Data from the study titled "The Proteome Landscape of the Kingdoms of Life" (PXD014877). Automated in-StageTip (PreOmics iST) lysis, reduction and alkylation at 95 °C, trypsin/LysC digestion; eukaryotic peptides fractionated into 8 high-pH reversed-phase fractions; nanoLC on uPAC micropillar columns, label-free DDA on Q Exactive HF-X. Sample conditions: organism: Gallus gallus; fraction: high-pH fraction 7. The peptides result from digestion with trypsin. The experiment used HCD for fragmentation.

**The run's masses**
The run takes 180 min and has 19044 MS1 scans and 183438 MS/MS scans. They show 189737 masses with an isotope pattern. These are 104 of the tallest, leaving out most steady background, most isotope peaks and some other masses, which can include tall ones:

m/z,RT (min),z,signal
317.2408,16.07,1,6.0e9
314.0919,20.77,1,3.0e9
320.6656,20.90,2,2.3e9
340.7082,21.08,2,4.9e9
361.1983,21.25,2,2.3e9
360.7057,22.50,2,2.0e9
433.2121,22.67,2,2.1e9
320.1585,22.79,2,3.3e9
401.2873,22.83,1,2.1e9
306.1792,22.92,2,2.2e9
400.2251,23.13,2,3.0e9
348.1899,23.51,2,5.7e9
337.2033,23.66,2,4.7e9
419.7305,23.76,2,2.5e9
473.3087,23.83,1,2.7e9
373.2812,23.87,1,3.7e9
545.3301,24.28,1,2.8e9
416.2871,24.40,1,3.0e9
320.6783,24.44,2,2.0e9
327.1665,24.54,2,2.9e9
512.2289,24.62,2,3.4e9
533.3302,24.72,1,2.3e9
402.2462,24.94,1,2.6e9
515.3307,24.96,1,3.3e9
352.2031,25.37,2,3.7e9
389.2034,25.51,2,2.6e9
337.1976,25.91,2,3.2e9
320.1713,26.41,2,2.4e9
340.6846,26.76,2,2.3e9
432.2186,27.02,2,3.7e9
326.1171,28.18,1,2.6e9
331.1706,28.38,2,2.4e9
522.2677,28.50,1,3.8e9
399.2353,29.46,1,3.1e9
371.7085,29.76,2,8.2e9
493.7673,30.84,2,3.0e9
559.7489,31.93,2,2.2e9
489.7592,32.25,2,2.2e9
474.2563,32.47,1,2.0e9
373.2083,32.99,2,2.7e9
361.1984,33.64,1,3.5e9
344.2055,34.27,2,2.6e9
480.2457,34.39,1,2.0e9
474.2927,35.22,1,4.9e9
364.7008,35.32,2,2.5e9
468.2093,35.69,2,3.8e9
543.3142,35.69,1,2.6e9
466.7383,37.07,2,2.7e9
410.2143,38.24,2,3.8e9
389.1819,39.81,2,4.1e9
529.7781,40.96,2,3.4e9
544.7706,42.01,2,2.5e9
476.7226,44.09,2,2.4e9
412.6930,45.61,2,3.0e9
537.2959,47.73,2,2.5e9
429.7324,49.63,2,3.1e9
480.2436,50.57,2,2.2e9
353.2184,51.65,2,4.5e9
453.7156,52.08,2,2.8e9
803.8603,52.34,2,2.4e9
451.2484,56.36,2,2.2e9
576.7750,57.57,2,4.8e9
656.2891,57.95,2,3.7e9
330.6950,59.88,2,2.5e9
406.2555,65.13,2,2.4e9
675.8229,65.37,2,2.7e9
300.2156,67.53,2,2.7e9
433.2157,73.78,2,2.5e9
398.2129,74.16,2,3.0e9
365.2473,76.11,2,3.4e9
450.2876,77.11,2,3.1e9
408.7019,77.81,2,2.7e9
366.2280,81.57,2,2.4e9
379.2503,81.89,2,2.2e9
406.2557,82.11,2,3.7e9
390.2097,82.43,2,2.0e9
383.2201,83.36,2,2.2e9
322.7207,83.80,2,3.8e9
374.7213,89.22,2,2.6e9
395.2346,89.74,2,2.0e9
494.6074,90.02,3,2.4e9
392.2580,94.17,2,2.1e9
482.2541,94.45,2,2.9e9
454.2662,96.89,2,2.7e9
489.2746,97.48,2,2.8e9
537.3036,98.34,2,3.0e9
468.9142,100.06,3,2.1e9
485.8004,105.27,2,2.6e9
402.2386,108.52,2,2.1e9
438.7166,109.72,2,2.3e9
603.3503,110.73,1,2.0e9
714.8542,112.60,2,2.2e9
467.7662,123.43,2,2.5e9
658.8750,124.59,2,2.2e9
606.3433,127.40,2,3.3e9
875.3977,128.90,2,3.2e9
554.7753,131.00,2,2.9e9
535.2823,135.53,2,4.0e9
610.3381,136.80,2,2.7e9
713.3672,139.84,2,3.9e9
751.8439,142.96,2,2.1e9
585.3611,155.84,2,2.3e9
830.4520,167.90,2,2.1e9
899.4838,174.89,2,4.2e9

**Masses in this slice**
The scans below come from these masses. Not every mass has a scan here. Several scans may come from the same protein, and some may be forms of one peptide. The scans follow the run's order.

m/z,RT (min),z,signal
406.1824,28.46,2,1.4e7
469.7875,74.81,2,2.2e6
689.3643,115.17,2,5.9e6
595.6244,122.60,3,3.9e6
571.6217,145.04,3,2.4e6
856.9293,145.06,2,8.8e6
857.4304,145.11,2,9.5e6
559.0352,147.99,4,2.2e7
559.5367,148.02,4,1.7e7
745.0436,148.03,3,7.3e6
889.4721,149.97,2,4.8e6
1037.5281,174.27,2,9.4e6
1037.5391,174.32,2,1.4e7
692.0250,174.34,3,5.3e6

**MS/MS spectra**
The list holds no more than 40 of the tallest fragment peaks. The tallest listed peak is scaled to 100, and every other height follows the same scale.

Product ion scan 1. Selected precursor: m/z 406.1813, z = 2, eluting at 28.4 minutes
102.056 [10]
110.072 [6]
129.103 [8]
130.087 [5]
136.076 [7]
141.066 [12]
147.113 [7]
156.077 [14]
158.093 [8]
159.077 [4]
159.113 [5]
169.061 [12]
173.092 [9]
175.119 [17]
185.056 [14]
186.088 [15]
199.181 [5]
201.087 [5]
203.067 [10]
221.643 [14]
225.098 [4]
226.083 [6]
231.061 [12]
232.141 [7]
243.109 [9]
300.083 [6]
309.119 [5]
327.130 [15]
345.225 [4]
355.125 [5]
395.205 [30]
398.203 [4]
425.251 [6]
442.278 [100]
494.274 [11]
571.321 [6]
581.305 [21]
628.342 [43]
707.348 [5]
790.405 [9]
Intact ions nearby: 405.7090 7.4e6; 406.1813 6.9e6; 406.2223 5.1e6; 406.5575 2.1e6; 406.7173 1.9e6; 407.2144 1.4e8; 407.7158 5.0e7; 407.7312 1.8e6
Fragment ions: 175.119 [y1 +R] | 395.205 [y3 +GY] | 494.274 [y4 +V] | 581.305 [y5 +S] | 231.061 [b2 +DD] | 158.093 [y1-NH3] | 300.083 [b3-H2O] | 203.067 [a2] | 136.076 [Imm-Y]
Candidates, best first:
1. DDSVGYR (0.85)
2. another sequence or form (0.15)
Protein: ER membrane protein complex subunit 1 (EMC1, Q5ZL00)

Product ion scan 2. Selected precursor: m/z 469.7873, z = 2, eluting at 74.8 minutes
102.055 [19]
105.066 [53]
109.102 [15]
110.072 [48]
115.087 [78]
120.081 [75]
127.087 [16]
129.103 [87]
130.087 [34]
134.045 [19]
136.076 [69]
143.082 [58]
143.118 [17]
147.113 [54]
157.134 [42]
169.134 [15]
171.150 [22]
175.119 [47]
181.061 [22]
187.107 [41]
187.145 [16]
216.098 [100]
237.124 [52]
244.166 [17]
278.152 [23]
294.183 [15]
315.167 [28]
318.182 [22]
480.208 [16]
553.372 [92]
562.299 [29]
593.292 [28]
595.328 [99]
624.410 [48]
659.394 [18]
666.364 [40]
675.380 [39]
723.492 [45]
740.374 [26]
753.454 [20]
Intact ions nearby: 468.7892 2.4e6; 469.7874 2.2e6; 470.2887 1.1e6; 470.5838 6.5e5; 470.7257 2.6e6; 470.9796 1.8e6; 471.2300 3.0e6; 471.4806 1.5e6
Fragment ions: 147.113 [y1 +K] | 553.372 [y5] | 624.410 [y6 +A] | 216.098 [b2 +SQ] | 315.167 [b3 +V] | 129.103 [y1-H2O] | 130.087 [y1-NH3] | 562.299 [b6-H2O] | 294.183 [int(PPV)]
Candidates, best first:
1. SQVAPPVLK (0.70)
2. another sequence or form (0.30)
Protein: ER membrane protein complex subunit 1 (EMC1, Q5ZL00), if the peptide is right

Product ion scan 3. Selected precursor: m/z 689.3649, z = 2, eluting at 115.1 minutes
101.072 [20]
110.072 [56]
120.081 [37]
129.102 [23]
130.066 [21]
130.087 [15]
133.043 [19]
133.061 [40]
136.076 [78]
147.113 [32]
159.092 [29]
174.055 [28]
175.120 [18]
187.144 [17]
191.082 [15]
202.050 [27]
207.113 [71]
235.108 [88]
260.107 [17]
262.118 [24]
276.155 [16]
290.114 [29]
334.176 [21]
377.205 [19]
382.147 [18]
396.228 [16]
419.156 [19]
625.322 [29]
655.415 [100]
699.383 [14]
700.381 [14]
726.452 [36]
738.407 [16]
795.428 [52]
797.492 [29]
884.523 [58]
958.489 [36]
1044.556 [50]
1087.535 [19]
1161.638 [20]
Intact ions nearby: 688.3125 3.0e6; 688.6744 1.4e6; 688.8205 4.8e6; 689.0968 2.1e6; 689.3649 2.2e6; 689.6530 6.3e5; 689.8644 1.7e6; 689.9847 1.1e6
Fragment ions: 147.113 [y1 +K] | 655.415 [y7] | 726.452 [y8 +A] | 797.492 [y9 +A] | 884.523 [y10 +S] | 1044.556 [y11 +C(cam)] | 235.108 [b2 +SF] | 334.176 [b3 +V] | 129.102 [y1-H2O] | 130.087 [y1-NH3] | 207.113 [a2] | 260.107 [int(VC(cam))] | 396.228 [int(PGGAL)] | 120.081 [Imm-F] | 133.043 [Imm-C(cam)]
Candidates, best first:
1. SFVC(cam)SAAPGGALLK (0.99)
Protein: Ig-like domain-containing protein (A0A8V0XLK0)

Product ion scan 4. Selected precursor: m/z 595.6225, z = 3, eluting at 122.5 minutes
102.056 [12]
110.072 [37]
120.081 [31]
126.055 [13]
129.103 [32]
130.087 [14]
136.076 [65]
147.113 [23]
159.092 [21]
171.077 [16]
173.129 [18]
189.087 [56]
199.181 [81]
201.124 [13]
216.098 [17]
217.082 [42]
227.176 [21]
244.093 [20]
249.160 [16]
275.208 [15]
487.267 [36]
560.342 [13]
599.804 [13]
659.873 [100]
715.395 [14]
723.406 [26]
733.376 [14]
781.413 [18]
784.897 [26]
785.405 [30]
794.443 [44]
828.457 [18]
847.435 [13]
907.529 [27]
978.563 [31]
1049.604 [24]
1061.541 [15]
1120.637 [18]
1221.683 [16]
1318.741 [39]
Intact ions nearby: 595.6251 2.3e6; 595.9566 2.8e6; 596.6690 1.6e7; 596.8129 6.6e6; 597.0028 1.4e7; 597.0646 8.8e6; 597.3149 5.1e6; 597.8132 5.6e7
Fragment ions: 147.113 [y1 +K] | 487.267 [y4 +PGW] | 1061.541 [y9] | 599.804 [y10++ +H] | 784.897 [y13++ +LQE] | 217.082 [b2 +SE] | 129.103 [y1-H2O] | 130.087 [y1-NH3] | 189.087 [a2] | 102.056 [Imm-E] | 110.072 [Imm-H] | 120.081 [Imm-F] | 159.092 [Imm-W] | 785.405 [y13++ isotope]
Candidates, best first:
1. SELQEHFEALNPGWK (0.90)
Protein: Sirtuin 4 (SIRT4, A0A8V0ZI37)

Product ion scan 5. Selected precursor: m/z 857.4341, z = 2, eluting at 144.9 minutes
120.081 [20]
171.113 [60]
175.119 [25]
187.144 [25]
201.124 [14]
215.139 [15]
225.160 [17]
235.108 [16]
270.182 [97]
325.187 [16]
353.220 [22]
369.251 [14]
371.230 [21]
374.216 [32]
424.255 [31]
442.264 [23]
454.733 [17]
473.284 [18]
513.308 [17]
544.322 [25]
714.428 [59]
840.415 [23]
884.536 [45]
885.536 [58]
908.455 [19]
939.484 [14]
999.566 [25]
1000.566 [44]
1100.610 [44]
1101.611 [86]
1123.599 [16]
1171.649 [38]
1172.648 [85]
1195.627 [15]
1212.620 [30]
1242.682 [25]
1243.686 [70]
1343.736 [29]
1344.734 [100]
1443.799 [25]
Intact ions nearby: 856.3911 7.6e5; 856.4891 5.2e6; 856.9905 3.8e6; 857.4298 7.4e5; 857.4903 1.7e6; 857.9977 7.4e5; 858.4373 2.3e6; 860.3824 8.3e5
Fragment ions: 840.415 [y8] | 939.484 [y9 +V] | 1123.599 [y11 +AL] | 235.108 [a2] | 120.081 [Imm-F]
Candidates, best first:
1. DFQQAALVSFATTGEK with an M+1 precursor (0.55)
2. TVAVFDRMYNTLQR (0.05)
3. another sequence or form (0.40)
Protein: ER membrane protein complex subunit 1 (EMC1, Q5ZL00), if the peptide is right

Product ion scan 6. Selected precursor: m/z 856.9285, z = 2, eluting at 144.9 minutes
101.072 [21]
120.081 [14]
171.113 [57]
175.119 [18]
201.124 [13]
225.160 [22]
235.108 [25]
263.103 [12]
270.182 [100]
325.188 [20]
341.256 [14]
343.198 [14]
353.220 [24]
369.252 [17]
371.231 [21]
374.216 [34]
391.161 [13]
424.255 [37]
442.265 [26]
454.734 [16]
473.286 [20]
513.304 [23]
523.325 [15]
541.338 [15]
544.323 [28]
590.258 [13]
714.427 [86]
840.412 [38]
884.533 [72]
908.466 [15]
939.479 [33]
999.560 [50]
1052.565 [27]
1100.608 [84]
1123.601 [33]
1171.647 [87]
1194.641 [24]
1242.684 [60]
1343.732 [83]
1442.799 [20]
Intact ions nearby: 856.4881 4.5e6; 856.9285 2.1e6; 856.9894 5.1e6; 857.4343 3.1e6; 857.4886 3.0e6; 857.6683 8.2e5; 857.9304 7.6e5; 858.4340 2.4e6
Fragment ions: 840.412 [y8] | 939.479 [y9 +V] | 1052.565 [y10 +L] | 1123.601 [y11 +A] | 1194.641 [y12 +A] | 263.103 [b2 +DF] | 391.161 [b3 +Q] | 590.258 [b5 +QA] | 235.108 [a2] | 101.072 [Imm-Q] | 120.081 [Imm-F]
Candidates, best first:
1. DFQQAALVSFATTGEK (0.90)
Protein: ER membrane protein complex subunit 1 (EMC1, Q5ZL00)

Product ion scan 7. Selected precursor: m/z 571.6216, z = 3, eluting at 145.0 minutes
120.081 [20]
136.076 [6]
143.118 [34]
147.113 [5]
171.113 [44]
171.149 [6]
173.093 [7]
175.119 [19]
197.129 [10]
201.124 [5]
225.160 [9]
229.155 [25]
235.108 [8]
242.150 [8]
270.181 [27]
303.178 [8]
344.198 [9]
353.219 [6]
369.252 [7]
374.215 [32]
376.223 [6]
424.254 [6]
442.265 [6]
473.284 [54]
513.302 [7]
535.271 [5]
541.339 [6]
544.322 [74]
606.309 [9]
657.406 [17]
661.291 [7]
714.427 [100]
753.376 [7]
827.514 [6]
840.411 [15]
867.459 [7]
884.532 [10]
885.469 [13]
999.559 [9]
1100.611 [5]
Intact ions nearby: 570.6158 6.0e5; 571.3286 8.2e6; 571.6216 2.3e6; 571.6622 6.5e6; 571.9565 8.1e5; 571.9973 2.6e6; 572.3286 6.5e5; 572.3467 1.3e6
Fragment ions: 147.113 [y1 +K] | 535.271 [y5] | 606.309 [y6 +A] | 753.376 [y7 +F] | 840.411 [y8 +S] | 661.291 [b6] | 235.108 [a2] | 120.081 [Imm-F]
Candidates, best first:
1. DFQQAALVSFATTGEK (0.90)
Protein: ER membrane protein complex subunit 1 (EMC1, Q5ZL00)

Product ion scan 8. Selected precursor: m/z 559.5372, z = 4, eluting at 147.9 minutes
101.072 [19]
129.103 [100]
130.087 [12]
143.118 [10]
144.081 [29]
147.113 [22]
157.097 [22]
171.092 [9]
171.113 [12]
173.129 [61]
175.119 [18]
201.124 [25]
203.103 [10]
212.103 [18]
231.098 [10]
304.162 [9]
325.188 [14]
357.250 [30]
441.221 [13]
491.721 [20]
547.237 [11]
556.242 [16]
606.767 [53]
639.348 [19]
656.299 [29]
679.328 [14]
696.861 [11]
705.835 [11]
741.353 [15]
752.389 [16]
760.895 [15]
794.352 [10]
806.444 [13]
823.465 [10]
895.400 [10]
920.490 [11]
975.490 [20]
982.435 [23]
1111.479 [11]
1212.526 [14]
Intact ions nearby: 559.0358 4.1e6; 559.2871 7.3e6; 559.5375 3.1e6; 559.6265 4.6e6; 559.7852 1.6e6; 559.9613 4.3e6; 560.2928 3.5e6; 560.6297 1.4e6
Fragment ions: 175.119 [y1 +R] | 304.162 [y2 +E] | 441.221 [y3 +H] | 679.328 [y5 +TH] | 794.352 [y6 +D] | 895.400 [y7 +T] | 982.435 [y8 +S] | 491.721 [y8++] | 1111.479 [y9 +E] | 556.242 [y9++] | 1212.526 [y10 +T] | 606.767 [y10++] | 656.299 [y11++ +V] | 705.835 [y12++ +V] | 741.353 [y13++ +A] | 201.124 [b2 +SL] | 639.348 [b6] | 823.465 [b8 +LA] | 547.237 [y9-H2O++] | 806.444 [b8-NH3] | 173.129 [a2] | 143.118 [int(AV-CO)] | 171.113 [int(AV)] | 203.103 [int(TE-CO)] | 212.103 [int(NP)] | 231.098 [int(TE)] | 325.188 [int(LNP)]
Candidates, best first:
1. SLNPNLLAVVTESTDTHHER with an M+2 precursor (0.99)
Protein: ER membrane protein complex subunit 1 (EMC1, Q5ZL00)

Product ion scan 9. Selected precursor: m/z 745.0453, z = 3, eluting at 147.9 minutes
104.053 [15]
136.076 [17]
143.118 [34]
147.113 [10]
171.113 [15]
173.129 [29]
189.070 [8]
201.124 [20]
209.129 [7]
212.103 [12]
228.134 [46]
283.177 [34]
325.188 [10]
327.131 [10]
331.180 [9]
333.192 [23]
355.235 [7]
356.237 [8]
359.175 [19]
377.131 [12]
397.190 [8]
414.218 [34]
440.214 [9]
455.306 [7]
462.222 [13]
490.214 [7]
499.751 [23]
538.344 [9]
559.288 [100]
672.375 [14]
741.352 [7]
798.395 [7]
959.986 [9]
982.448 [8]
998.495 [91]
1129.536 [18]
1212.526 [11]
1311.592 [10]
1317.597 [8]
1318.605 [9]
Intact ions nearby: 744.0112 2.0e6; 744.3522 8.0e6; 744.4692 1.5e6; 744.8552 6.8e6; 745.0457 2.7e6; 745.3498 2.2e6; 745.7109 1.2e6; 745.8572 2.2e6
Fragment ions: 1212.526 [y10] | 1311.592 [y11 +V] | 741.352 [y13++ +AV] | 959.986 [y17++] | 201.124 [b2 +SL] | 173.129 [a2]
Candidates, best first:
1. SLNPNLLAVVTESTDTHHER (0.90)
Protein: ER membrane protein complex subunit 1 (EMC1, Q5ZL00)

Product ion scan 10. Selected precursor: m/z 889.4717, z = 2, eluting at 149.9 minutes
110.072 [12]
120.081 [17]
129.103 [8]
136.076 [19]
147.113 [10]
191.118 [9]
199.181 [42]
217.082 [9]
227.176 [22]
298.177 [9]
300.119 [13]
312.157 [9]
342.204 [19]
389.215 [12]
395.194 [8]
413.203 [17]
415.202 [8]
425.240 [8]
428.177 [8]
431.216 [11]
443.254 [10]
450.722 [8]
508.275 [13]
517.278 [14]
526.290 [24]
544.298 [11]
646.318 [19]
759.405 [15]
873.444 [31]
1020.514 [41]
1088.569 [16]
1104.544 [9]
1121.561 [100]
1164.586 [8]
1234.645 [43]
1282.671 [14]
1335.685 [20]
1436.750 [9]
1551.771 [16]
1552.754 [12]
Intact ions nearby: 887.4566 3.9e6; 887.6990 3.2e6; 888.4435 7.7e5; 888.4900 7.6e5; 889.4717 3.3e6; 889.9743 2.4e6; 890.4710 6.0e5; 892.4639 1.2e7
Fragment ions: 147.113 [y1 +K] | 389.215 [y4 +NGA] | 517.278 [y5 +Q] | 646.318 [y6 +E] | 759.405 [y7 +L] | 873.444 [y8 +N] | 1020.514 [y9 +F] | 1121.561 [y10 +T] | 1234.645 [y11 +I] | 1335.685 [y12 +T] | 1436.750 [y13 +T] | 1551.771 [y14 +D] | 227.176 [b2 +LL] | 342.204 [b3 +D] | 443.254 [b4 +T] | 544.298 [b5 +T] | 129.103 [y1-H2O] | 1104.544 [y10-NH3] | 425.240 [b4-H2O] | 526.290 [b5-H2O] | 199.181 [a2] | 217.082 [int(DT)] | 431.216 [int(LDTT)] | 120.081 [Imm-F]
Candidates, best first:
1. LLDTTITFNLEQNGAK (0.99)
Protein: ER membrane protein complex subunit 1 (EMC1, Q5ZL00)

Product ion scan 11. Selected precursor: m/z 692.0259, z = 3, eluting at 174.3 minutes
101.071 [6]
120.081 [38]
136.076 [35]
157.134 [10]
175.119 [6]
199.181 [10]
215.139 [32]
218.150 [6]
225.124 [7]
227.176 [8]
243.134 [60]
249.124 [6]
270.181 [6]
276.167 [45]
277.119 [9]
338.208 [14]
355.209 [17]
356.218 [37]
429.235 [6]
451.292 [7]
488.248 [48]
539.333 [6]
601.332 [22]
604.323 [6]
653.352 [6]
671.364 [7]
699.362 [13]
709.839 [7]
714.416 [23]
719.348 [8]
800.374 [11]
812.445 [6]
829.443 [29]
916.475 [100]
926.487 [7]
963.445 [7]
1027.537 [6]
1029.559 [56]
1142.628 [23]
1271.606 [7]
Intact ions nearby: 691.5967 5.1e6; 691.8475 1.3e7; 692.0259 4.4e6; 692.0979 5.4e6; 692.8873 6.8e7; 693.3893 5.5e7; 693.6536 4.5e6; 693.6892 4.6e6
Fragment ions: 175.119 [y1 +R] | 604.323 [y5] | 719.348 [y6 +D] | 225.124 [b2-NH3] | 101.071 [a1] | 120.081 [Imm-F]
Candidates, best first:
1. QIPLQSLDLEFADGFQPR (0.60)
2. another sequence or form (0.40)
Protein: ER membrane protein complex subunit 1 (EMC1, Q5ZL00), if the peptide is right
Further peaks fit a co-eluting peptide: ELLLSDLLPDTR (2+, m/z 692.89): 243.134 [b2] | 276.167 [y2] | 356.218 [b3] | 488.248 [y4] | 601.332 [y5] | 671.364 [b6] | 714.416 [y6] | 829.443 [y7] | 916.475 [y8] | 1029.559 [y9]

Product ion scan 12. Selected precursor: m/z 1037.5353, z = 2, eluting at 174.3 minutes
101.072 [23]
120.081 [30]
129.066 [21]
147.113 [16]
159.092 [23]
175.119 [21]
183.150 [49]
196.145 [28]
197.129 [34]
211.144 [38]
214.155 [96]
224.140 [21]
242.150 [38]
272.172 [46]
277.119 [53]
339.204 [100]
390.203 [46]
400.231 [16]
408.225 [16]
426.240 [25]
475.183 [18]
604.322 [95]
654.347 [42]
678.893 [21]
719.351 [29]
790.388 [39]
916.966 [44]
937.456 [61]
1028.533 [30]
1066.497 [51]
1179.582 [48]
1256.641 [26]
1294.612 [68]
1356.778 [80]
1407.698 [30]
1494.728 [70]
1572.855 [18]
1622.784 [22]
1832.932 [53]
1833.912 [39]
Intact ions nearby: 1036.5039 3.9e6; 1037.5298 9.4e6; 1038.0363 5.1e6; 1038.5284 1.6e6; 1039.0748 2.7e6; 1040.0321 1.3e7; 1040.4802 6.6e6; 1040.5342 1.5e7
Fragment ions: 175.119 [y1 +R] | 272.172 [y2 +P] | 400.231 [y3 +Q] | 604.322 [y5 +GF] | 719.351 [y6 +D] | 790.388 [y7 +A] | 937.456 [y8 +F] | 1066.497 [y9 +E] | 1179.582 [y10 +L] | 1294.612 [y11 +D] | 1407.698 [y12 +L] | 1494.728 [y13 +S] | 1622.784 [y14 +Q] | 1832.932 [y16 +PL] | 916.966 [y16++] | 242.150 [b2 +QI] | 339.204 [b3 +P] | 224.140 [b2-H2O] | 101.072 [a1] | 214.155 [a2] | 1028.533 [precursor-H2O++] | 183.150 [int(IP-CO)] | 211.144 [int(IP)] | 277.119 [int(EF)] | 390.203 [int(LEF)] | 654.347 [int(PLQSLD)] | 120.081 [Imm-F]
Candidates, best first:
1. QIPLQSLDLEFADGFQPR (0.99)
Protein: ER membrane protein complex subunit 1 (EMC1, Q5ZL00)

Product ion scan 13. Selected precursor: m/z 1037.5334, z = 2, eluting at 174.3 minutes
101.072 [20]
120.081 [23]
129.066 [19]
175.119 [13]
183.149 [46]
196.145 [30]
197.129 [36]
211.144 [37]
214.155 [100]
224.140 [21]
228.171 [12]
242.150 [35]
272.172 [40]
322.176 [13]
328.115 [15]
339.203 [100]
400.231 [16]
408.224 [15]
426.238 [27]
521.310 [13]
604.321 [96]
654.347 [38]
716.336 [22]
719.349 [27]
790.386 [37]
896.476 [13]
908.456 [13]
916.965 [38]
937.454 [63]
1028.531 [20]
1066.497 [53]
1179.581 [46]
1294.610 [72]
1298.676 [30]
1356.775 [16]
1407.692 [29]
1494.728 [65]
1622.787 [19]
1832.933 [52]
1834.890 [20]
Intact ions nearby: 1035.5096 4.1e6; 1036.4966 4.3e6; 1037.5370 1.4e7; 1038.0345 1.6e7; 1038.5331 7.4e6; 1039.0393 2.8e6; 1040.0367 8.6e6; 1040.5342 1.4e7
The same precursor as scan 12 and at about the same time. Shared peaks include scan 12's y9, y10, y11, y12, y13, y14, y16 and y16++.
Fragment ions: 175.119 [y1 +R] | 272.172 [y2 +P] | 400.231 [y3 +Q] | 604.321 [y5 +GF] | 719.349 [y6 +D] | 790.386 [y7 +A] | 937.454 [y8 +F] | 1066.497 [y9 +E] | 1179.581 [y10 +L] | 1294.610 [y11 +D] | 1407.692 [y12 +L] | 1494.728 [y13 +S] | 1622.787 [y14 +Q] | 1832.933 [y16 +PL] | 916.965 [y16++] | 242.150 [b2 +QI] | 339.203 [b3 +P] | 908.456 [y16-NH3++] | 224.140 [b2-H2O] | 322.176 [b3-NH3] | 101.072 [a1] | 214.155 [a2] | 1028.531 [precursor-H2O++] | 183.149 [int(IP-CO)] | 211.144 [int(IP)] | 426.238 [int(PLQS)] | 654.347 [int(PLQSLD)] | 120.081 [Imm-F]
Candidates, best first:
1. QIPLQSLDLEFADGFQPR (0.99)
Protein: ER membrane protein complex subunit 1 (EMC1, Q5ZL00)

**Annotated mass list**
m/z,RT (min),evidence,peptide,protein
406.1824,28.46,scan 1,DDSVGYR,EMC1
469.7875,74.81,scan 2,SQVAPPVLK (uncertain),"EMC1, if the peptide is right"
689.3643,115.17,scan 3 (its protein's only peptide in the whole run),SFVC(cam)SAAPGGALLK,Ig-like domain-containing protein (A0A8V0XLK0) (rests on one peptide)
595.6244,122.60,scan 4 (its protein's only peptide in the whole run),SELQEHFEALNPGWK,SIRT4 (rests on one peptide)
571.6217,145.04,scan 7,DFQQAALVSFATTGEK,EMC1
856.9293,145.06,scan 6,DFQQAALVSFATTGEK,EMC1
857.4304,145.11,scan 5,DFQQAALVSFATTGEK with an M+1 precursor (uncertain),"EMC1, if the peptide is right"
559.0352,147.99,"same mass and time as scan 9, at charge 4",SLNPNLLAVVTESTDTHHER,EMC1
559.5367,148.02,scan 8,SLNPNLLAVVTESTDTHHER with an M+2 precursor,EMC1
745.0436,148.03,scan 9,SLNPNLLAVVTESTDTHHER,EMC1
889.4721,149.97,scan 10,LLDTTITFNLEQNGAK,EMC1
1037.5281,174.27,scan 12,QIPLQSLDLEFADGFQPR,EMC1
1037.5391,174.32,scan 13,QIPLQSLDLEFADGFQPR,EMC1
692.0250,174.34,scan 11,QIPLQSLDLEFADGFQPR (uncertain),"EMC1, if the peptide is right"

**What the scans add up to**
- Scans 1, 6, 7, 8, 9, 10, 12 and 13: 5 peptides of ER membrane protein complex subunit 1 (EMC1, Q5ZL00). These scans cover residues 252-269, 309-324, 378-393, 406-412 and 725-744 of its 983 residues. Scans 2, 5 and 11 may belong here too.